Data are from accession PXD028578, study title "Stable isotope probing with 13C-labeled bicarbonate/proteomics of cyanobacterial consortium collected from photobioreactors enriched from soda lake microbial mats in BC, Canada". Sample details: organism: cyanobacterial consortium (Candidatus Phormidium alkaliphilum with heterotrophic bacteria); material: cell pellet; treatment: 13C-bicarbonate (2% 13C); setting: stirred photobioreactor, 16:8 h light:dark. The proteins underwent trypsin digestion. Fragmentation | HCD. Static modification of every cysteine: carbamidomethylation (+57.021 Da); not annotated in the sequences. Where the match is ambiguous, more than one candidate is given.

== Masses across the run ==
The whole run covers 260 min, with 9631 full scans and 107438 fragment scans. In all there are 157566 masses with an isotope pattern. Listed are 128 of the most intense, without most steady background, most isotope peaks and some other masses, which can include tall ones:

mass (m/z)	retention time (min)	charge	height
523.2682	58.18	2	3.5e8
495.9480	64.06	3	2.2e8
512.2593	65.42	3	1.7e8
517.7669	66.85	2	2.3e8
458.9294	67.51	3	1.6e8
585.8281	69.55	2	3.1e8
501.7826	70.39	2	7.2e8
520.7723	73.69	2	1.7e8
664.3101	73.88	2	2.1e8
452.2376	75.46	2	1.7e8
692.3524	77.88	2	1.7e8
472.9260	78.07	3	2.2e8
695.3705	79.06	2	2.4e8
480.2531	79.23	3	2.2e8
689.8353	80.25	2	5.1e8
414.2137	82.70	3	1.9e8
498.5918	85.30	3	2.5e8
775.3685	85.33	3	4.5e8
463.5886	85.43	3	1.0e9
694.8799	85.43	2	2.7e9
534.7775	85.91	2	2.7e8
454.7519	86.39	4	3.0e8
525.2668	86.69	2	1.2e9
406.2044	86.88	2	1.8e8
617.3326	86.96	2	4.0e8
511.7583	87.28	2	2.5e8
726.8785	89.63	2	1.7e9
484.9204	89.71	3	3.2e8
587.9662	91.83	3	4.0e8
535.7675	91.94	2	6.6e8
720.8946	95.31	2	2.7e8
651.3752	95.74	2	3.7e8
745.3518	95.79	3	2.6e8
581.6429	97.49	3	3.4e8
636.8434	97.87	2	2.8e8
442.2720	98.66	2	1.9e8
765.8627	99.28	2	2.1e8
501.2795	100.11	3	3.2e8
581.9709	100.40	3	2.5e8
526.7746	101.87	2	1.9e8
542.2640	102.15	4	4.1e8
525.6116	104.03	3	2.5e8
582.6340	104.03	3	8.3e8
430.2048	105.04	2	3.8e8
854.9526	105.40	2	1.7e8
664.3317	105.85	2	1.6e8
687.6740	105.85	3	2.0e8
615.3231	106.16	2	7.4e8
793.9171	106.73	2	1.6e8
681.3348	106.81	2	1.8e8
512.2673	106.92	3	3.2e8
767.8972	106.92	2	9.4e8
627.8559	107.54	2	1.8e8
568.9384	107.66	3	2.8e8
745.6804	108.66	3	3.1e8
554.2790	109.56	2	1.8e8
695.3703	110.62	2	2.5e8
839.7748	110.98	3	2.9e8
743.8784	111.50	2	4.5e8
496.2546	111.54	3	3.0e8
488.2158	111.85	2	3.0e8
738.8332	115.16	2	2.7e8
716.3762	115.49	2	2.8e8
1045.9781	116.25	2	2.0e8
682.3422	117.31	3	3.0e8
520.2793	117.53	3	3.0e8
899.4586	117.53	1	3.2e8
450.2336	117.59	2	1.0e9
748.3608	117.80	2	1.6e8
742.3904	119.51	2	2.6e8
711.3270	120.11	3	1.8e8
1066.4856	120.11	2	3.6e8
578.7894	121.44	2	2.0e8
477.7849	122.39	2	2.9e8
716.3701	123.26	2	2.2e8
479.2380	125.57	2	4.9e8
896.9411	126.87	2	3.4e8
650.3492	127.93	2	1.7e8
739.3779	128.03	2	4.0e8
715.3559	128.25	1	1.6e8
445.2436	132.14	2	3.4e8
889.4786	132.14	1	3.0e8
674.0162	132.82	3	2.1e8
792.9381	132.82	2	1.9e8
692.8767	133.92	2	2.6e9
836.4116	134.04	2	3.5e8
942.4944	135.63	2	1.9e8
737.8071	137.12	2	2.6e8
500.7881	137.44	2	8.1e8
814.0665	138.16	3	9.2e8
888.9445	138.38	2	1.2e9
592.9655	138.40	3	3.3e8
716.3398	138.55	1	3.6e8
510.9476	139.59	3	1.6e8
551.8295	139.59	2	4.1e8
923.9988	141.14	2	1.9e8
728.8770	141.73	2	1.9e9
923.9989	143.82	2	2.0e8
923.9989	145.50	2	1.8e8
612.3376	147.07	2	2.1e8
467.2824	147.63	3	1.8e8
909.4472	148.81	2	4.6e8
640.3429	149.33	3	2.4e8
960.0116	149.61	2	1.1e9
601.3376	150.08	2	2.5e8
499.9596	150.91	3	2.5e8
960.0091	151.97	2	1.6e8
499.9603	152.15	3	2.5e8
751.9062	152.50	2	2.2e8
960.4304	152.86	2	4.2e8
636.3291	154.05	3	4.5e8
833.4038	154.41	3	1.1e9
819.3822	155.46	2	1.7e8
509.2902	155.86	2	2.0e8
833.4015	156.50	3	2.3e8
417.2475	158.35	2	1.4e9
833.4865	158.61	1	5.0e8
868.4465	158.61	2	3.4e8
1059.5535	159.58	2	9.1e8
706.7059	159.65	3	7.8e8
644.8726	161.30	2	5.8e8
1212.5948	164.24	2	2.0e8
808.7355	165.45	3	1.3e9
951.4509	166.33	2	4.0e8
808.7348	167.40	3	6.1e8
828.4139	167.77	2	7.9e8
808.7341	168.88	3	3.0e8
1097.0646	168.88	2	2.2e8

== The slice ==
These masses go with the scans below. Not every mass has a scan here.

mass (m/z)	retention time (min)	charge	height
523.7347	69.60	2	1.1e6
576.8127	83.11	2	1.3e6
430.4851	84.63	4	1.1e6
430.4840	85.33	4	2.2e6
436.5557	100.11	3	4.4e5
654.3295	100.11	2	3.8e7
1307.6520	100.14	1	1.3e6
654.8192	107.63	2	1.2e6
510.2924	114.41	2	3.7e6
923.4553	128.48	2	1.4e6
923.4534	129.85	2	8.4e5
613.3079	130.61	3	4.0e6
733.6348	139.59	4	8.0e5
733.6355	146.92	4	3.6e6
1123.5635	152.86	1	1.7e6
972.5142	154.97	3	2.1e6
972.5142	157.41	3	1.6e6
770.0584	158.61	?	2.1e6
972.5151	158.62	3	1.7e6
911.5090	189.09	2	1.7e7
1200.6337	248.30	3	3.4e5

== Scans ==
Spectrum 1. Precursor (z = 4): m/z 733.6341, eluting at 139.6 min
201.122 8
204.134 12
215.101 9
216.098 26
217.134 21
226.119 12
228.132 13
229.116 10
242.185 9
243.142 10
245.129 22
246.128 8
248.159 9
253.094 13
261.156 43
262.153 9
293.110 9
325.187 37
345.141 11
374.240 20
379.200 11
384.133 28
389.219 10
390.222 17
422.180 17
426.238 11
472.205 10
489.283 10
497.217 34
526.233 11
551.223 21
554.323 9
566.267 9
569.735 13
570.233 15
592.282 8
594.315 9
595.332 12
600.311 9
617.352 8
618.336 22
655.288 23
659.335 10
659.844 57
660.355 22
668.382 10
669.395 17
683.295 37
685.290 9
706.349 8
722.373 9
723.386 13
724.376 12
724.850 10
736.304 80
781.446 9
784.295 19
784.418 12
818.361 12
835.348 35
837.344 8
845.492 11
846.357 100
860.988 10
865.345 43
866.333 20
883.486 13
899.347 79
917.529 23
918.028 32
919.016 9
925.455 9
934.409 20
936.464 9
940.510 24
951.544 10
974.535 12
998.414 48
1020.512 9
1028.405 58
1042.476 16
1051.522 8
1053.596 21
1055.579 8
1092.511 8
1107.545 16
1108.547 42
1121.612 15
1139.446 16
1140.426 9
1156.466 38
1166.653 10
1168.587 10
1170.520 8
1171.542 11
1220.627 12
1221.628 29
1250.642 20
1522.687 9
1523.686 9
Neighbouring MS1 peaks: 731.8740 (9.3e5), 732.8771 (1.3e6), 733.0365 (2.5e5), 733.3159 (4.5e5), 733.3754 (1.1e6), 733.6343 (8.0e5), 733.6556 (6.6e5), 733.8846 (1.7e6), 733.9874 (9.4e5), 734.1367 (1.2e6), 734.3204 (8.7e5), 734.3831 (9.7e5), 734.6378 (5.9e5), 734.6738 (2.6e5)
Peptide: LKQEGIDVGLIN(deam)KPTLNVVDEEM(ox)MTK [40%]; else LKQEGIDVGLINKPTLNVVDEEM(ox)MTK picked at isotope +1 [30%]; else LKQEGIDVGLINKPTLN(deam)VVDEEM(ox)MTK [15%]; else LKQEGIDVGLIN(deam)KPTLNVVDEEMM(ox)TK [5%]
Peak annotations, assuming the first: 242.185 (b2) | 248.159 (y2) | 379.200 (y3) | 526.233 (y4) | 655.288 (y5) | 669.395 (b6) | 784.418 (b7) | 835.348 (y7-CH4SO) | 860.988 (b16^2+) | 883.486 (b8) | 899.347 (y7) | 918.028 (b17^2+) | 940.510 (b9) | 998.414 (y8) | 1053.596 (b10) | 1522.687 (y13) | 1523.686 (y13 13C)

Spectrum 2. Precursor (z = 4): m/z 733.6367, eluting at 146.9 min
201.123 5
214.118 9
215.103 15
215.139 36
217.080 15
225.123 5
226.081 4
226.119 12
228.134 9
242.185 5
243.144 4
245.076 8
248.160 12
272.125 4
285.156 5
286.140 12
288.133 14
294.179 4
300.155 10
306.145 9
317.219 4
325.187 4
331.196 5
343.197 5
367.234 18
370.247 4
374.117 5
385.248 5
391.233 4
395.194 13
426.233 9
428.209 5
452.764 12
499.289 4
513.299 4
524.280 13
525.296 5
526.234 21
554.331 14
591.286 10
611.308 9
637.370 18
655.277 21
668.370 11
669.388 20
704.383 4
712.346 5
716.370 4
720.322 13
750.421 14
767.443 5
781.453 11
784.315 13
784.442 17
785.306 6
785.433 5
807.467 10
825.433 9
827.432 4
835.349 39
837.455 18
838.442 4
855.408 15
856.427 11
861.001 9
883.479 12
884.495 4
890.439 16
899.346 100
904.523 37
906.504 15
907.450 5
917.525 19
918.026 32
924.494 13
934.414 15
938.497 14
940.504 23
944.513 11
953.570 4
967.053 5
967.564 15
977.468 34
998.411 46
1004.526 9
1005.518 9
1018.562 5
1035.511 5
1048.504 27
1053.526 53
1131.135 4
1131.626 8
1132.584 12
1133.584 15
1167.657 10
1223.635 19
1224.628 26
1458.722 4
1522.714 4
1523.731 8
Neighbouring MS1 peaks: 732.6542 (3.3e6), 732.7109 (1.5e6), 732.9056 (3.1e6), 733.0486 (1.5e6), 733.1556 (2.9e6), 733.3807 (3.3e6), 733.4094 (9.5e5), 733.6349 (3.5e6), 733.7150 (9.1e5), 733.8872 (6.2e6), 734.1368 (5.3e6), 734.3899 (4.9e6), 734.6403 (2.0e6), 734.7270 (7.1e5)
Peptide: LKQEGIDVGLINKPTLNVVDEEMM(ox)TK picked at isotope +1 [90%]; else LKQEGIDVGLINKPTLNVVDEEM(ox)MTK picked at isotope +1 [5%]
Too few site-determining ions to place the modification firmly.
Peak annotations, assuming the first: 242.185 (b2) | 248.160 (y2) | 272.125 (internal-DVG) | 286.140 (internal-GID) | 300.155 (internal-EGI) | 331.196 (y3-CH4SO) | 370.247 (b3) | 374.117 (internal-DEE) | 395.194 (y3) | 426.233 (internal-PTLN) | 428.209 (internal-QEGI) | 499.289 (b4) | 526.234 (y4) | 655.277 (y5) | 669.388 (b6) | 716.370 (y19^3+) | 720.322 (y6-CH4SO) | 784.315 (y6) | 835.349 (y7-CH4SO) | 883.479 (b8) | 899.346 (y7) | 917.525 (b17^2+) | 918.026 (b17^2+ 13C) | 934.414 (y8-CH4SO) | 940.504 (b9) | 967.053 (b18^2+) | 998.411 (y8) | 1522.714 (y13)

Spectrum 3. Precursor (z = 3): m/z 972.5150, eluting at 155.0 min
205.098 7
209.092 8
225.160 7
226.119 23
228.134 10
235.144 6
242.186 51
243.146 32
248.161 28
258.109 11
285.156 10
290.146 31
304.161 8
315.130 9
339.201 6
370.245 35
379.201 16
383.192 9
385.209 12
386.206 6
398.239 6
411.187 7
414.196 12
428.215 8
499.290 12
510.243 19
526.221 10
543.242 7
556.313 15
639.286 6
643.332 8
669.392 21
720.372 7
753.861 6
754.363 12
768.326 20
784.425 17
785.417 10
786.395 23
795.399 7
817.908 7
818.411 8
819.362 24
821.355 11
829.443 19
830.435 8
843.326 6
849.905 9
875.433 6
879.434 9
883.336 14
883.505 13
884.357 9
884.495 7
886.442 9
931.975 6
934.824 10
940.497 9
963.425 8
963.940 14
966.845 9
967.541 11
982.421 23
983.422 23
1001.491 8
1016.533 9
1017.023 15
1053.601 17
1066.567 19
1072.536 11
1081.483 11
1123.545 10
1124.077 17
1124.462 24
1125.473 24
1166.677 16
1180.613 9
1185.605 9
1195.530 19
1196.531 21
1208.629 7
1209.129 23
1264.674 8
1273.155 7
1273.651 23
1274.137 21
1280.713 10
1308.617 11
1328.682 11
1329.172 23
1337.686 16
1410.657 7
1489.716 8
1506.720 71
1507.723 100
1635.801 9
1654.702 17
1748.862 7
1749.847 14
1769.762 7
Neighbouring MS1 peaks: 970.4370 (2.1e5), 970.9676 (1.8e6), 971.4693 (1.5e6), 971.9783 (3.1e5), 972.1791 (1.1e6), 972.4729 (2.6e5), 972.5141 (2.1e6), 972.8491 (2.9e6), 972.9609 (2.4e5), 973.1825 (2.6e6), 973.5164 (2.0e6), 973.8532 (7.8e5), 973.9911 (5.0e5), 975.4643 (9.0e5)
Peptide: LKQEGIDVGLINKPTLN(deam)VVDEEMMTK [70%]
Peak annotations: 225.160 (b2-NH3) | 228.134 (internal-IN) | 242.186 (b2) | 243.146 (internal-NK) | 248.161 (y2) | 258.109 (internal-QE) | 315.130 (internal-QEG) | 370.245 (b3) | 379.201 (y3) | 385.209 (internal-GIDV) | 386.206 (internal-KQE) | 398.239 (internal-GLIN) | 428.215 (internal-QEGI) | 499.290 (b4) | 510.243 (y4) | 556.313 (b5) | 639.286 (y5) | 669.392 (b6) | 754.363 (y13^2+) | 768.326 (y6) | 784.425 (b7) | 818.411 (y14^2+) | 875.433 (y15^2+) | 883.336 (y7) | 883.505 (b8) | 931.975 (y16^2+) | 934.824 (y25^3+) | 940.497 (b9) | 966.845 (precursor-NH3^3+) | 967.541 (b18^2+) | 982.421 (y8) | 983.422 (y8 13C) | 1017.023 (y18^2+) | 1053.601 (b10) | 1066.567 (y19^2+) | 1081.483 (y9) | 1124.077 (y20^2+) | 1166.677 (b11) | 1180.613 (y21^2+) | 1196.531 (y10) | 1209.129 (y22^2+) | 1273.651 (y23^2+) | 1280.713 (b12) | 1328.682 (y24-H2O^2+) | 1329.172 (y24-NH3^2+) | 1337.686 (y24^2+) | 1410.657 (y12) | 1489.716 (y13-H2O) | 1507.723 (y13) | 1635.801 (y14) | 1749.847 (y15)

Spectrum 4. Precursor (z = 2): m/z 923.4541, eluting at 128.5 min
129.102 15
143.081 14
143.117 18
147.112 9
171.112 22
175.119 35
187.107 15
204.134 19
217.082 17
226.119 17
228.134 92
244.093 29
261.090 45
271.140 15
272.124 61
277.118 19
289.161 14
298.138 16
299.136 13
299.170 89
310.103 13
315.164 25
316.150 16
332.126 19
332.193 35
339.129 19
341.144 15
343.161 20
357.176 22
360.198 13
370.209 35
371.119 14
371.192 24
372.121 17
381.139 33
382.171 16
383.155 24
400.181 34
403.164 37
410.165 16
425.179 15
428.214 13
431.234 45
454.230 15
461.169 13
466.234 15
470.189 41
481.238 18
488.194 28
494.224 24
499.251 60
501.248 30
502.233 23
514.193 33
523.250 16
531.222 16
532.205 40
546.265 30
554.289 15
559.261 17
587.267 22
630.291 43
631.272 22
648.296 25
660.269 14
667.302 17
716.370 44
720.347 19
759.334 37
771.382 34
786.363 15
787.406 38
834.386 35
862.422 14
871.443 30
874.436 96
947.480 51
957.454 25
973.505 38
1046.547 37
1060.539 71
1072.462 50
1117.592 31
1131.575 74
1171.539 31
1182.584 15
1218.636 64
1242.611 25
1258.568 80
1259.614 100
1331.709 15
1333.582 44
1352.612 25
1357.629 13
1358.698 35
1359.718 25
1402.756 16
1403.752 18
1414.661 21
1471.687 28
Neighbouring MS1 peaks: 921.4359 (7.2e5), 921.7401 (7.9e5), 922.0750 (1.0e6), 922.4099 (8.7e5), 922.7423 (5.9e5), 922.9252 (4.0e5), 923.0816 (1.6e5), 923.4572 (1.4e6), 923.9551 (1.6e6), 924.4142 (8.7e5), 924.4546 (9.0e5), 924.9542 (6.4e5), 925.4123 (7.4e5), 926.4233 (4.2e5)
Peptide: GDVSEVQASVSAGIDAANR [99%]
Peak annotations: 175.119 (y1) | 272.124 (b3) | 289.161 (y2) | 298.138 (internal-VSE-H2O) | 299.170 (internal-VQA) | 315.164 (internal-VSAG) | 316.150 (internal-VSE) | 341.144 (b4-H2O) | 357.176 (internal-EVQ) | 360.198 (y3) | 371.192 (internal-IDAA) | 428.214 (internal-EVQA) | 431.234 (y4) | 470.189 (b5-H2O) | 488.194 (b5) | 546.265 (y5) | 587.267 (b6) | 716.370 (y7) | 786.363 (b8) | 787.406 (y8) | 874.436 (y9) | 973.505 (y10) | 1060.539 (y11) | 1131.575 (y12) | 1242.611 (y13-NH3) | 1358.698 (y14)

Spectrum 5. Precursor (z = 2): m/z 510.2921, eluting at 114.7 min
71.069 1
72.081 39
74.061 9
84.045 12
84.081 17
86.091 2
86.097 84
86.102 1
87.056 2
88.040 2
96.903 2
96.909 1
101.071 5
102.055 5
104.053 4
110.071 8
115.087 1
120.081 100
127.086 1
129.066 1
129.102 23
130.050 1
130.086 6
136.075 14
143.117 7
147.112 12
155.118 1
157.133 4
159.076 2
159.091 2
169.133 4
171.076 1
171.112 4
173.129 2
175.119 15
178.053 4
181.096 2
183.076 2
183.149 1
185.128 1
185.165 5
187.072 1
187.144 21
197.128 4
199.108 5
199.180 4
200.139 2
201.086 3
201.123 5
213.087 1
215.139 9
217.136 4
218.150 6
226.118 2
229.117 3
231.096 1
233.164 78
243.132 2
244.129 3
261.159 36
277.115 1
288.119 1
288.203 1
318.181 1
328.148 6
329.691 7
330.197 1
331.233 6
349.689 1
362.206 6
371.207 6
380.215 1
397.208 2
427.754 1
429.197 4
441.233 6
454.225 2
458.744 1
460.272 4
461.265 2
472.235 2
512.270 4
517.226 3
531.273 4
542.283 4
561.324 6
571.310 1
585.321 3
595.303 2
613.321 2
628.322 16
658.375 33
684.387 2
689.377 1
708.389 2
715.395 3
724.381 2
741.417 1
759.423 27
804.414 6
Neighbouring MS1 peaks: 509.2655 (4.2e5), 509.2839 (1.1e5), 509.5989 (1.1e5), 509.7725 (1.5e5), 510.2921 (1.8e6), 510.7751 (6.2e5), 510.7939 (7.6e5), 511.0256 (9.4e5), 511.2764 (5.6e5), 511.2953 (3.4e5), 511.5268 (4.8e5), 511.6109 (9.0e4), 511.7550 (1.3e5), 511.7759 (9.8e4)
Peptide: FLTPTELAK [99%]
Peak annotations: 74.061 (T immonium) | 84.045 (E-H2O immonium) | 84.081 (K-NH3 immonium) | 86.097 (L/I immonium) | 102.055 (E immonium) | 120.081 (F immonium) | 129.102 (y1-H2O) | 130.086 (y1-NH3) | 147.112 (y1) | 157.133 (internal-LA-CO) | 171.112 (internal-TP-CO) | 181.096 (internal-TP-H2O) | 185.128 (internal-LA) | 187.144 (internal-LT-CO) | 197.128 (internal-LT-H2O) | 199.108 (internal-TP) | 200.139 (y2-H2O) | 201.123 (y2-NH3) | 213.087 (internal-TE-H2O) | 215.139 (internal-LT) | 218.150 (y2) | 231.096 (internal-TE) | 233.164 (a2) | 243.132 (internal-EL) | 261.159 (b2) | 328.148 (internal-PTE) | 329.691 (y6^2+) | 331.233 (y3) | 362.206 (b3) | 371.207 (y7-H2O^2+) | 380.215 (y7^2+) | 427.754 (y8-H2O^2+) | 429.197 (internal-TPTE) | 441.233 (internal-PTEL) | 460.272 (y4) | 512.270 (internal-PTELA) | 561.324 (y5) | 658.375 (y6) | 741.417 (y7-H2O) | 759.423 (y7)

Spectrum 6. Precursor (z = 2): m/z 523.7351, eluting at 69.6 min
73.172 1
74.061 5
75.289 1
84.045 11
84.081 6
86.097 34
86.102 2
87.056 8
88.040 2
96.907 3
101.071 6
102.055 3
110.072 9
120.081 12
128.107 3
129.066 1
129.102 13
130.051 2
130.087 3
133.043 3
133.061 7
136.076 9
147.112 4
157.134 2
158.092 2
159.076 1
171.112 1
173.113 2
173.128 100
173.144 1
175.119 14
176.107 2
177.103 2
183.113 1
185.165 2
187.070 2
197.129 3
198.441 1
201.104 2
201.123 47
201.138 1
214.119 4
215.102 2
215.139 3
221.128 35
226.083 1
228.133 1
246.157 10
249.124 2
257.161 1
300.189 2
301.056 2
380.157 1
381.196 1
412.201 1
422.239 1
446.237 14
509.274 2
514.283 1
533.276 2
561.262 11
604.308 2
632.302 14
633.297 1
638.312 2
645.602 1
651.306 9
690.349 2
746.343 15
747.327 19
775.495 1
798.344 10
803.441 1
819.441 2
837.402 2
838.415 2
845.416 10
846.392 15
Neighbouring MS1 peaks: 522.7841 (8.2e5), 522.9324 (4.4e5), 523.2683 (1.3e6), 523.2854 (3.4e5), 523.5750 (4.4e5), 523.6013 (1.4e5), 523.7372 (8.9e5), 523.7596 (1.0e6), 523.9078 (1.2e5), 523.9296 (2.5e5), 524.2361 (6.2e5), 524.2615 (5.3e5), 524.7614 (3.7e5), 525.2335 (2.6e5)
Peptide: TFCESFQK [90%]
Peak annotations: 74.061 (a1) | 84.045 (E-H2O immonium) | 84.081 (K-NH3 immonium) | 101.071 (Q immonium) | 102.055 (E immonium) | 120.081 (F immonium) | 129.102 (y1-H2O) | 130.087 (y1-NH3) | 133.043 (C(cam) immonium) | 147.112 (y1) | 221.128 (a2) | 249.124 (b2) | 257.161 (y2-H2O) | 422.239 (y3) | 509.274 (y4) | 638.312 (y5) | 798.344 (y6)
Likely co-fragmented peptide: SIVNADAEAR/2 at m/z 523.27, with 175.119 (y1) | 201.123 (b2) | 246.157 (y2) | 300.189 (b3) | 446.237 (y4) | 561.262 (y5) | 632.302 (y6) | 746.343 (y7)

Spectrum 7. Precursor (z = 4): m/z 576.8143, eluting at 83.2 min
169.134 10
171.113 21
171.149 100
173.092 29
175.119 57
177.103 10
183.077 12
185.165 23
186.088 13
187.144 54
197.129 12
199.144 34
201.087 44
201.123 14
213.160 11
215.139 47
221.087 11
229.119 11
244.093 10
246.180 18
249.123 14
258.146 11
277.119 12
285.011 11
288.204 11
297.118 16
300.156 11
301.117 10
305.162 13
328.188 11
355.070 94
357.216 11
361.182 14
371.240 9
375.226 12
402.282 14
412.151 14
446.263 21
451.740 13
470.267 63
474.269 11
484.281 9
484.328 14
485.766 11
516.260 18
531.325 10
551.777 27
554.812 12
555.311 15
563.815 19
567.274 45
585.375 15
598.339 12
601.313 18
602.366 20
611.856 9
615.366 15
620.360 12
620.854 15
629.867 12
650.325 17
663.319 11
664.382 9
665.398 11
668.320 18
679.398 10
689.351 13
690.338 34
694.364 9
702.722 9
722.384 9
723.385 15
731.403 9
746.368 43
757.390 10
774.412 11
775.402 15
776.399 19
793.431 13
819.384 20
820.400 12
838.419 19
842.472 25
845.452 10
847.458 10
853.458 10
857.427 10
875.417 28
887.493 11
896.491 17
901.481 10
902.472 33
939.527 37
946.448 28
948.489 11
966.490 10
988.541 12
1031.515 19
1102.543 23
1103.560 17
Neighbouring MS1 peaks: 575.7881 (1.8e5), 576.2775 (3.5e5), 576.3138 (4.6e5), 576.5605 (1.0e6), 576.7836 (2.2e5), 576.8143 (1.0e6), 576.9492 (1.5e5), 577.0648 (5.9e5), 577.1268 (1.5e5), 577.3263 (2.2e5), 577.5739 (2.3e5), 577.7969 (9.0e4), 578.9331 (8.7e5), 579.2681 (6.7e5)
Peptide: no reliable match

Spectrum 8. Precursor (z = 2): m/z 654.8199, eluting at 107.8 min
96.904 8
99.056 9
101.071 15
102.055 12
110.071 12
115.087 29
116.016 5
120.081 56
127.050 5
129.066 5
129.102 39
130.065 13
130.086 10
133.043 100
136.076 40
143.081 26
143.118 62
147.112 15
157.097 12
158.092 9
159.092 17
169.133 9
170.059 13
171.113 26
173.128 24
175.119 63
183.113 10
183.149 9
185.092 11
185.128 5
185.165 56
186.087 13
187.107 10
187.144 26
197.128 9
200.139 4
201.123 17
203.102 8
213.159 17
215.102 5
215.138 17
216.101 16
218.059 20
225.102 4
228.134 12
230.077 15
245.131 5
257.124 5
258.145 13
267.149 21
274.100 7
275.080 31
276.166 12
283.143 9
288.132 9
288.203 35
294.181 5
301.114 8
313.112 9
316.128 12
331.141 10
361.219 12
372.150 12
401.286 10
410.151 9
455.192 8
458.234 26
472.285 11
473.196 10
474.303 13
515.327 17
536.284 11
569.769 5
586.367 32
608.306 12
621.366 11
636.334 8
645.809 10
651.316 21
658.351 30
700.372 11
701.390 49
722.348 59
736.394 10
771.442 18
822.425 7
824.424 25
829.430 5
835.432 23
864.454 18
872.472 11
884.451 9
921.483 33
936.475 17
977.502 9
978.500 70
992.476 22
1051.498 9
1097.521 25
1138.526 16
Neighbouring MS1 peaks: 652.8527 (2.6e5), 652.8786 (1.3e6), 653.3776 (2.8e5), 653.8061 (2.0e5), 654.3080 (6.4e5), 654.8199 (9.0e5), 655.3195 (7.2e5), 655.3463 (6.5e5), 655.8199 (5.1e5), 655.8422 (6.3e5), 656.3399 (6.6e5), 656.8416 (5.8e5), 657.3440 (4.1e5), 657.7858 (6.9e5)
Peptide: GLCGGYN(deam)ANIIR [99%]
Peak annotations: 133.043 (C(cam) immonium) | 136.076 (Y immonium) | 143.118 (a2) | 158.092 (y1-NH3) | 171.113 (b2) | 175.119 (y1) | 275.080 (internal-CGG) | 288.203 (y2) | 301.114 (internal-N(deam)AN) | 331.141 (b3) | 401.286 (y3) | 515.327 (y4) | 569.769 (y10^2+) | 586.367 (y5) | 645.809 (precursor-H2O^2+) | 701.390 (y6) | 864.454 (y7) | 921.483 (y8) | 978.500 (y9) | 1138.526 (y10)

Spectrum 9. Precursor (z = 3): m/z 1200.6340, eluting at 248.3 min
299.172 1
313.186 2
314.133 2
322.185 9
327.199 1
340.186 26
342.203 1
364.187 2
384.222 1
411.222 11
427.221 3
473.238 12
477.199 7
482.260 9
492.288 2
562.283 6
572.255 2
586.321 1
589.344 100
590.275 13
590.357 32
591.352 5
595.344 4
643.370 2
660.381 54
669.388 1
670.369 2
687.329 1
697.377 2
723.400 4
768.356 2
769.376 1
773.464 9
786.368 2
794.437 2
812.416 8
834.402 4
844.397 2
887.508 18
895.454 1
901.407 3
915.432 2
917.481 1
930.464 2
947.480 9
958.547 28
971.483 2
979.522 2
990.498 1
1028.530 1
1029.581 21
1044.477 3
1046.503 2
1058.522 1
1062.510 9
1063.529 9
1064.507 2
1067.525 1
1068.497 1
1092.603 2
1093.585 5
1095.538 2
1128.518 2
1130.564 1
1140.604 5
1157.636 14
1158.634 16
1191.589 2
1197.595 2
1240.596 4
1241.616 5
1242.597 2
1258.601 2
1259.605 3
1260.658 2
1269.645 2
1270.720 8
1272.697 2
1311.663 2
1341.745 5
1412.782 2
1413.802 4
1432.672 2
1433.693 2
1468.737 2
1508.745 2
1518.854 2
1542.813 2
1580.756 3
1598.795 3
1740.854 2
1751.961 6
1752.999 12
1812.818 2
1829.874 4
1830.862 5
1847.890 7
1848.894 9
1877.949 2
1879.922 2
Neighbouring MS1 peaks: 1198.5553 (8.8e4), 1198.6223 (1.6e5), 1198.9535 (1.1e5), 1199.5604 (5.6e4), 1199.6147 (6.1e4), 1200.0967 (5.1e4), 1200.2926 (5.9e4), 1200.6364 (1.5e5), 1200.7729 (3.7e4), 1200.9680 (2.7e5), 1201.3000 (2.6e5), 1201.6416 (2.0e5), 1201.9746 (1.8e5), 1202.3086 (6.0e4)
Peptide: YSPELPFLDPLCGSGTLPLEAALQAANIAPGLFR picked at isotope +1 [99%]
Peak annotations: 299.172 (internal-ANI) | 313.186 (internal-ALQ) | 314.133 (internal-SPE) | 322.185 (y2) | 340.186 (internal-PEL) | 384.222 (internal-AALQ) | 411.222 (internal-PLEA) | 473.238 (internal-PFLD) | 477.199 (b4) | 482.260 (internal-PLEAA) | 492.288 (y4) | 562.283 (a5) | 589.344 (y5) | 590.275 (b5) | 595.344 (internal-PLEAAL) | 660.381 (y6) | 687.329 (b6) | 773.464 (y7) | 834.402 (b7) | 887.508 (y8) | 947.480 (b8) | 958.547 (y9) | 1029.581 (y10) | 1062.510 (b9) | 1140.604 (y11-NH3) | 1157.636 (y11) | 1158.634 (y11 13C) | 1260.658 (y25-NH3^2+) | 1270.720 (y12) | 1341.745 (y13) | 1412.782 (y14) | 1432.672 (b12) | 1751.961 (y17) | 1829.874 (b17-H2O) | 1847.890 (b17) | 1848.894 (b17 13C)

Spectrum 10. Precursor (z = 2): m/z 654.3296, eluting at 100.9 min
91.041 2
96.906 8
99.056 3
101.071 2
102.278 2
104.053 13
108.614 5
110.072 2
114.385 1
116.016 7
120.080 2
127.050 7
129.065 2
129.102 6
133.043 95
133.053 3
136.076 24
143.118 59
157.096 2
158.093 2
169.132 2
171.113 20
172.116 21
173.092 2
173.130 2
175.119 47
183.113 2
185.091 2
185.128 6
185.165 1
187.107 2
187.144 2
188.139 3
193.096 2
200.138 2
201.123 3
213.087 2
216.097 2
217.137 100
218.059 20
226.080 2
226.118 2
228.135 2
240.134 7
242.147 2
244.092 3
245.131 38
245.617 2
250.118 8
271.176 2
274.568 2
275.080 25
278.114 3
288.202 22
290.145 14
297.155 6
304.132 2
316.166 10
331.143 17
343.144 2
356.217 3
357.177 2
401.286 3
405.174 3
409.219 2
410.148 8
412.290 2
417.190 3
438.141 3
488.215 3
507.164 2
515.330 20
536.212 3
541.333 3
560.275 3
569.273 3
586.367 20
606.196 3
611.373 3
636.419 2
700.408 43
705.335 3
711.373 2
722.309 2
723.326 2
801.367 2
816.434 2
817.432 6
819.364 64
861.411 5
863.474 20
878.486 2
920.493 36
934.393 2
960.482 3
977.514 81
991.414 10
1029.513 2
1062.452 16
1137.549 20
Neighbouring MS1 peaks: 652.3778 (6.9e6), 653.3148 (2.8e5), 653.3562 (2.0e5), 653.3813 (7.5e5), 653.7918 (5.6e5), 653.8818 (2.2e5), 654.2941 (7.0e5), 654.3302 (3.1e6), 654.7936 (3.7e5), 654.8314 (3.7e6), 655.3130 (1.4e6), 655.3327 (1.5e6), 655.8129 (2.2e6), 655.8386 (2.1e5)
Against scan 8, this peptide measures about 0.98 Da lighter. Shared peaks include that scan's b2, b3, y1, y2, y3, y4 and y5. Shifted by that mass: scan 8's y6 to 700.408, y7 to 863.474, y8 to 920.493, y9 to 977.514, y10 to 1137.549.
Peptide: GLCGGYNANIIR [99%]
Peak annotations: 133.043 (C(cam) immonium) | 136.076 (Y immonium) | 143.118 (a2) | 158.093 (y1-NH3) | 171.113 (b2) | 175.119 (y1) | 200.138 (internal-NI-CO) | 218.059 (internal-CG) | 228.135 (internal-NI) | 250.118 (internal-YN-CO) | 271.176 (y2-NH3) | 275.080 (internal-CGG) | 278.114 (internal-YN) | 288.202 (y2) | 331.143 (b3) | 401.286 (y3) | 438.141 (internal-CGGY) | 515.330 (y4) | 569.273 (y10^2+) | 586.367 (y5) | 700.408 (y6) | 863.474 (y7) | 920.493 (y8) | 960.482 (y9-NH3) | 977.514 (y9) | 1137.549 (y10)

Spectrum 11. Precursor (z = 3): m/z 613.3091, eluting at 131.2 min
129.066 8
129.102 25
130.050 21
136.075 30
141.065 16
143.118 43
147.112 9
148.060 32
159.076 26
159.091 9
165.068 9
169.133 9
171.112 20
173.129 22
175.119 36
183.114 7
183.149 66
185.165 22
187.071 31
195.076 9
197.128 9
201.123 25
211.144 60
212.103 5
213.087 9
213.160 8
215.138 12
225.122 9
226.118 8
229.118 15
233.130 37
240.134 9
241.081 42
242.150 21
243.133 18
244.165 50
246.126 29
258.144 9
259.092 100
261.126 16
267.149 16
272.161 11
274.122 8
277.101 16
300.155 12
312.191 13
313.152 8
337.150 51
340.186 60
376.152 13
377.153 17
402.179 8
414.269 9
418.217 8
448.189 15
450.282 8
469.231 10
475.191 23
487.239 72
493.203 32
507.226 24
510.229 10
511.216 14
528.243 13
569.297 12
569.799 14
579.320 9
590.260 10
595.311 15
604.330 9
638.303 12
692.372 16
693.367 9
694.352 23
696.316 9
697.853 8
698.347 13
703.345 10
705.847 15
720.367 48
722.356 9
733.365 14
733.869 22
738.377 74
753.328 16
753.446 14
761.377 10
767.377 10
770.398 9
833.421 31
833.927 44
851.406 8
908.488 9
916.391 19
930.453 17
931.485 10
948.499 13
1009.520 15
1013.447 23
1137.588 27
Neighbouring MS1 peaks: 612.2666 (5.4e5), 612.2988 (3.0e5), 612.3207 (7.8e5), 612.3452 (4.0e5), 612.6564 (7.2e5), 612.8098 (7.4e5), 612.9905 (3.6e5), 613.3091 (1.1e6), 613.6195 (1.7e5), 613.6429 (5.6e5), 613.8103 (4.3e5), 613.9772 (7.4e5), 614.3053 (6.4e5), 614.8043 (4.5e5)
Peptide: GELQCIGATTLDEFRK [90%]
Peak annotations: 129.102 (y1-H2O) | 147.112 (y1) | 159.076 (a2) | 187.071 (b2) | 272.161 (a3) | 300.155 (b3) | 450.282 (y3) | 569.297 (y10^2+) | 569.799 (y10^2+ 13C) | 579.320 (y4) | 694.352 (y5) | 705.847 (y12^2+) | 761.377 (y13-NH3^2+) | 908.488 (y7) | 1009.520 (y8) | 1137.588 (y10)

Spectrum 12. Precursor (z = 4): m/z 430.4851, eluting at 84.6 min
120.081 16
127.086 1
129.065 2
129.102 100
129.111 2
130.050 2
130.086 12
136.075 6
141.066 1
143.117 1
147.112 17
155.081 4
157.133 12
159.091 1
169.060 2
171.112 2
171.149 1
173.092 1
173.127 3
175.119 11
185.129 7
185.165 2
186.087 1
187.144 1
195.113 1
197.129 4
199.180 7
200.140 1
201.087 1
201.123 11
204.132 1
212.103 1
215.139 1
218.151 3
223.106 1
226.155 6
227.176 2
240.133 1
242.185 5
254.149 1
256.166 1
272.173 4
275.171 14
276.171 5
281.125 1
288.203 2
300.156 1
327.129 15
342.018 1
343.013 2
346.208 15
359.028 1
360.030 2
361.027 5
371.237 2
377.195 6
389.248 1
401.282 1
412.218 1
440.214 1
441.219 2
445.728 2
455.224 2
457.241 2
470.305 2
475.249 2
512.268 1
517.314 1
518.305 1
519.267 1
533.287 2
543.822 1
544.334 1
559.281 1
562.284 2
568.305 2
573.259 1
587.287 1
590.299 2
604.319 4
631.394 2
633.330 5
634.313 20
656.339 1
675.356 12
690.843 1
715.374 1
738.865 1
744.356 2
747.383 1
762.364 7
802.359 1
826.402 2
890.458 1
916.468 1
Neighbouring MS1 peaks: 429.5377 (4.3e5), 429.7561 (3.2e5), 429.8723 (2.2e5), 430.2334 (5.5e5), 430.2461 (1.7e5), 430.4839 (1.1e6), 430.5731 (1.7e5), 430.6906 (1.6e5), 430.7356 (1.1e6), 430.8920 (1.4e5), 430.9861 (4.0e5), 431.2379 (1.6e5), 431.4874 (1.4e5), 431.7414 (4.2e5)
Peptide: IKPGGDLFKEASEAGAK picked at isotope +1 [99%]
Peak annotations: 120.081 (F immonium) | 129.102 (y1-H2O) | 130.086 (y1-NH3) | 147.112 (y1) | 200.140 (y2-H2O) | 201.123 (y2-NH3) | 212.103 (internal-PGG) | 218.151 (y2) | 242.185 (b2) | 275.171 (y3) | 327.129 (internal-PGGD) | 346.208 (y4) | 440.214 (internal-PGGDL) | 445.728 (y9^2+) | 457.241 (y5-H2O) | 475.249 (y5) | 519.267 (y10^2+) | 562.284 (y6) | 568.305 (b6) | 633.330 (y7) | 738.865 (y15^2+) | 744.356 (y8-H2O) | 762.364 (y8) | 890.458 (y9)

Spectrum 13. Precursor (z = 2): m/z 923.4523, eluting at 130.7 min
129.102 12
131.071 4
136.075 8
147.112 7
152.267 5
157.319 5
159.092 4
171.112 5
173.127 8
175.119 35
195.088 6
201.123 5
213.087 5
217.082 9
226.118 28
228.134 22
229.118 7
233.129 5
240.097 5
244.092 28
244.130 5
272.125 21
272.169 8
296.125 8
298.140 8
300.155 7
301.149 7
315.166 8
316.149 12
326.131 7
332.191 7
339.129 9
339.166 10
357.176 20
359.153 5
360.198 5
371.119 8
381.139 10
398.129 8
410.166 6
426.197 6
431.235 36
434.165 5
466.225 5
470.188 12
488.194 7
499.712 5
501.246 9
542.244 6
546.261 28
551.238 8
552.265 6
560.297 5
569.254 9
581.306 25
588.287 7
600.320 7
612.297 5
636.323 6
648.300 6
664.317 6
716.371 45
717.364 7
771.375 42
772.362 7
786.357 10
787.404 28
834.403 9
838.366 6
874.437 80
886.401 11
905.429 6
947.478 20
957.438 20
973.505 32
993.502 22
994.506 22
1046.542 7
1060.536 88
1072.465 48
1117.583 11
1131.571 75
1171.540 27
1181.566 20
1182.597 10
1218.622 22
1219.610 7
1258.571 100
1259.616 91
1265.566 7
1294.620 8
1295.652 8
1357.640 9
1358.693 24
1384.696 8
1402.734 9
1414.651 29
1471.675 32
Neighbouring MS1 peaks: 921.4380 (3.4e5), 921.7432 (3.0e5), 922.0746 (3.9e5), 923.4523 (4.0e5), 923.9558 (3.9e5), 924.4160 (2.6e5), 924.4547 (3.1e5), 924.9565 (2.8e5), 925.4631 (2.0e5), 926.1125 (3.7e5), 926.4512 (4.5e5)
The same precursor as scan 4, but 2 min later. The peaks in common include that scan's y5, y7, y8, y9, y10, y11, y12 and y14.
Peptide: GDVSEVQASVSAGIDAANR [99%]
Peak annotations: 175.119 (y1) | 244.130 (a3) | 272.125 (b3) | 298.140 (internal-VSE-H2O) | 300.155 (internal-IDA) | 315.166 (internal-VSAG) | 316.149 (internal-VSE) | 339.166 (internal-EVQ-H2O) | 357.176 (internal-EVQ) | 359.153 (b4) | 360.198 (y3) | 431.235 (y4) | 470.188 (b5-H2O) | 488.194 (b5) | 546.261 (y5) | 569.254 (b6-H2O) | 716.371 (y7) | 786.357 (b8) | 787.404 (y8) | 874.437 (y9) | 973.505 (y10) | 1060.536 (y11) | 1131.571 (y12) | 1259.616 (y13) | 1358.693 (y14)

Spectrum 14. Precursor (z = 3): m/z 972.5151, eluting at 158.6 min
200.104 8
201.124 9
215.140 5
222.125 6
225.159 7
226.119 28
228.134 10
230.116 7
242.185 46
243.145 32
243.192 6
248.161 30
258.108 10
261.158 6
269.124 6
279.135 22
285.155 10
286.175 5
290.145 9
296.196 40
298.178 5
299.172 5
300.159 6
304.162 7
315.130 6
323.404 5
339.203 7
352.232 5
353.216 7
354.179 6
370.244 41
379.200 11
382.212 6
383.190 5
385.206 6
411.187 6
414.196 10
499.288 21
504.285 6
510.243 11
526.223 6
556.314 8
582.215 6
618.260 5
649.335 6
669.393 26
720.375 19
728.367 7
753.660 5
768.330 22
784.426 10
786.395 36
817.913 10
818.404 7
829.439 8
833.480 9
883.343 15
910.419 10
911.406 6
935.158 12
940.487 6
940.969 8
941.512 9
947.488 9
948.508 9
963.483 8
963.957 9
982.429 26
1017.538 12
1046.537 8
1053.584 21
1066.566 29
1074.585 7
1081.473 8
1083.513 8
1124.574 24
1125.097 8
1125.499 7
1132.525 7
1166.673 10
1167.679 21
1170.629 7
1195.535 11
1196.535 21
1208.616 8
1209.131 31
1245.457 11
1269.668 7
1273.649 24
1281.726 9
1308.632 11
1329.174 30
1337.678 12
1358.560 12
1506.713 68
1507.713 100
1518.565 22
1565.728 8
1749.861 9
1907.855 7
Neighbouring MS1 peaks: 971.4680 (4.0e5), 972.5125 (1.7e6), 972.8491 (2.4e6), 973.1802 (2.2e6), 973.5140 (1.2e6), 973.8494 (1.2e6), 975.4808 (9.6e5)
Peptide: LKQEGIDVGLIN(deam)KPTLNVVDEEMMTK [80%]; else LKQEGIDVGLINKPTLN(deam)VVDEEMMTK [5%]
Too few site-determining ions to place the modification firmly.
Peak annotations, assuming the first: 215.140 (internal-TL) | 225.159 (b2-NH3) | 228.134 (internal-LN) | 230.116 (internal-QE-CO) | 242.185 (b2) | 248.161 (y2) | 258.108 (internal-QE) | 300.159 (internal-EGI) | 315.130 (internal-QEG) | 352.232 (b3-H2O) | 353.216 (b3-NH3) | 370.244 (b3) | 379.200 (y3) | 385.206 (internal-GIDV) | 499.288 (b4) | 510.243 (y4) | 556.314 (b5) | 669.393 (b6) | 768.330 (y6) | 784.426 (b7) | 817.913 (y14^2+) | 883.343 (y7) | 982.429 (y8) | 1053.584 (b10) | 1066.566 (y19^2+) | 1074.585 (b20^2+) | 1081.473 (y9) | 1166.673 (b11) | 1195.535 (y10) | 1209.131 (y22^2+) | 1273.649 (y23^2+) | 1281.726 (b12) | 1308.632 (y11) | 1329.174 (y24-NH3^2+) | 1337.678 (y24^2+) | 1506.713 (y13) | 1507.713 (y13 13C) | 1749.861 (y15)

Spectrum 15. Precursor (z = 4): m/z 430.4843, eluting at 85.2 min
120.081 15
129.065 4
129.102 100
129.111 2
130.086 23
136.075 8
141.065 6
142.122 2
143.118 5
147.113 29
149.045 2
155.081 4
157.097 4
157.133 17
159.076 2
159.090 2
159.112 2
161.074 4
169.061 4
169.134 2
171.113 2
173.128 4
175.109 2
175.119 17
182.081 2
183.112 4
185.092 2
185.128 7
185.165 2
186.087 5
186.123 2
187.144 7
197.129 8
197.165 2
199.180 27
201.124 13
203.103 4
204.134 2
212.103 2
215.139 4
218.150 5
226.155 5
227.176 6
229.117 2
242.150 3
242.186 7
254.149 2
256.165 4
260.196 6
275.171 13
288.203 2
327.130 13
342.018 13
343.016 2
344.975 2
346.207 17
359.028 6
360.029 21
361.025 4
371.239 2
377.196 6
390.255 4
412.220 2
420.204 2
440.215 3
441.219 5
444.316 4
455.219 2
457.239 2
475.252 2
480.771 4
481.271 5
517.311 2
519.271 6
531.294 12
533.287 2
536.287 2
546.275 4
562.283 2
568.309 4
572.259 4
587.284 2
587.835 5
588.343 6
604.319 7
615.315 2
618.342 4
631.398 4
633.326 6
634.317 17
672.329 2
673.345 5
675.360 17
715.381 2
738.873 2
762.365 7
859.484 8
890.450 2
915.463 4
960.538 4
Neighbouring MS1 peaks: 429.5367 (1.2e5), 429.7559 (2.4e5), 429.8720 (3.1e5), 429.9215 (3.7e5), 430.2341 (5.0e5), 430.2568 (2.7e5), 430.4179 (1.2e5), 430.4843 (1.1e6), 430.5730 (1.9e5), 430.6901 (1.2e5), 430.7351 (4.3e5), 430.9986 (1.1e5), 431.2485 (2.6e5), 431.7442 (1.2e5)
Peptide: IKPGGDLFKEASEAGAK picked at isotope +1 [99%]
Peak annotations: 120.081 (F immonium) | 129.102 (y1-H2O) | 130.086 (y1-NH3) | 147.113 (y1) | 201.124 (y2-NH3) | 212.103 (internal-PGG) | 218.150 (y2) | 242.186 (b2) | 275.171 (y3) | 327.130 (internal-PGGD) | 346.207 (y4) | 440.215 (internal-PGGDL) | 457.239 (y5-H2O) | 475.252 (y5) | 519.271 (y10^2+) | 562.283 (y6) | 568.309 (b6) | 587.284 (internal-PGGDLF) | 615.315 (y7-H2O) | 633.326 (y7) | 738.873 (y15^2+) | 762.365 (y8) | 890.450 (y9)

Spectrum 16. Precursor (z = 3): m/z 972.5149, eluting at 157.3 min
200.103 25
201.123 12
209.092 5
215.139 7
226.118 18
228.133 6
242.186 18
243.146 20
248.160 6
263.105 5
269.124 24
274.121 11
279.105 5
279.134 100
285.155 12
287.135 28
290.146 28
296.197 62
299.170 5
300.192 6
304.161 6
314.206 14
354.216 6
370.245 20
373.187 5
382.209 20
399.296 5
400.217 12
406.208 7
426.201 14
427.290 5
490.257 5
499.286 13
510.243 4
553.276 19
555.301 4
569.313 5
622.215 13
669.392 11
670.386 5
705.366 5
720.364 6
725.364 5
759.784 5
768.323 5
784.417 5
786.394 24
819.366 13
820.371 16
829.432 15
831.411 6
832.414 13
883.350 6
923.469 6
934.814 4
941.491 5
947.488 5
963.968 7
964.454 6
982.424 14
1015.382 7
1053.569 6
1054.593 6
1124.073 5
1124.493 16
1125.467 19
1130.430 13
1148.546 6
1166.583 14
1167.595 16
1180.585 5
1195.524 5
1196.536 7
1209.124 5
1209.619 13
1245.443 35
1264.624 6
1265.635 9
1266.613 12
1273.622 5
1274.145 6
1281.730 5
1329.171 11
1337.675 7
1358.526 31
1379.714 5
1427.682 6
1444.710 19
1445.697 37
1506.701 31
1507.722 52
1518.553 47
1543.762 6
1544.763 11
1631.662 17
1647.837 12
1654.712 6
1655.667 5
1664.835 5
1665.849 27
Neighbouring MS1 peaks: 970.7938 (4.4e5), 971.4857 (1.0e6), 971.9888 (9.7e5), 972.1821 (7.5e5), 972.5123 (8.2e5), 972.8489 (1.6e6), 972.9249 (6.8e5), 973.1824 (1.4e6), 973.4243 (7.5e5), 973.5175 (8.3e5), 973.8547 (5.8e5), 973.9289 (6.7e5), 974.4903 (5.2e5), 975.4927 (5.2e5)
Peptide: LKQEGIDVGLIN(deam)KPTLNVVDEEMMTK [25%]; else LKQEGIDVGLINKPTLN(deam)VVDEEMMTK [15%]; else LKQEGIDVGLINKPTLNVVDEEMMTK picked at isotope +1 [5%]
Peak annotations, assuming the first: 242.186 (b2) | 248.160 (y2) | 370.245 (b3) | 499.286 (b4) | 510.243 (y4) | 669.392 (b6) | 768.323 (y6) | 784.417 (b7) | 883.350 (y7) | 923.469 (b9-NH3) | 934.814 (y25^3+) | 982.424 (y8) | 1124.073 (y20^2+) | 1180.585 (y21^2+) | 1195.524 (y10) | 1196.536 (y10 13C) | 1209.124 (y22^2+) | 1264.624 (y23-H2O^2+) | 1273.622 (y23^2+) | 1281.730 (b12) | 1329.171 (y24-NH3^2+) | 1337.675 (y24^2+) | 1506.701 (y13)

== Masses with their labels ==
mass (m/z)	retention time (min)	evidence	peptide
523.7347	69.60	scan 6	TFCESFQK
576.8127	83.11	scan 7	unknown
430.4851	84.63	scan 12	IKPGGDLFKEASEAGAK picked at isotope +1
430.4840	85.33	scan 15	IKPGGDLFKEASEAGAK picked at isotope +1
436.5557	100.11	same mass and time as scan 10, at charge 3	GLCGGYNANIIR
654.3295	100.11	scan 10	GLCGGYNANIIR
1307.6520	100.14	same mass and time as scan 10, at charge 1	GLCGGYNANIIR
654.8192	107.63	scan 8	GLCGGYN(deam)ANIIR
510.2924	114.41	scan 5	FLTPTELAK
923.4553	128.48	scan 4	GDVSEVQASVSAGIDAANR
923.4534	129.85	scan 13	GDVSEVQASVSAGIDAANR
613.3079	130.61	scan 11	GELQCIGATTLDEFRK
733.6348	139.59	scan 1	LKQEGIDVGLIN(deam)KPTLNVVDEEM(ox)MTK (modification uncertain)
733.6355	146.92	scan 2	LKQEGIDVGLINKPTLNVVDEEMM(ox)TK picked at isotope +1 (site uncertain)
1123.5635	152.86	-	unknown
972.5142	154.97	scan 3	LKQEGIDVGLINKPTLN(deam)VVDEEMMTK (uncertain)
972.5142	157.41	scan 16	LKQEGIDVGLIN(deam)KPTLNVVDEEMMTK (only a guess)
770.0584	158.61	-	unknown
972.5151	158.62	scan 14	LKQEGIDVGLIN(deam)KPTLNVVDEEMMTK (site uncertain)
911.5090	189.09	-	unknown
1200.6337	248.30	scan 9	YSPELPFLDPLCGSGTLPLEAALQAANIAPGLFR picked at isotope +1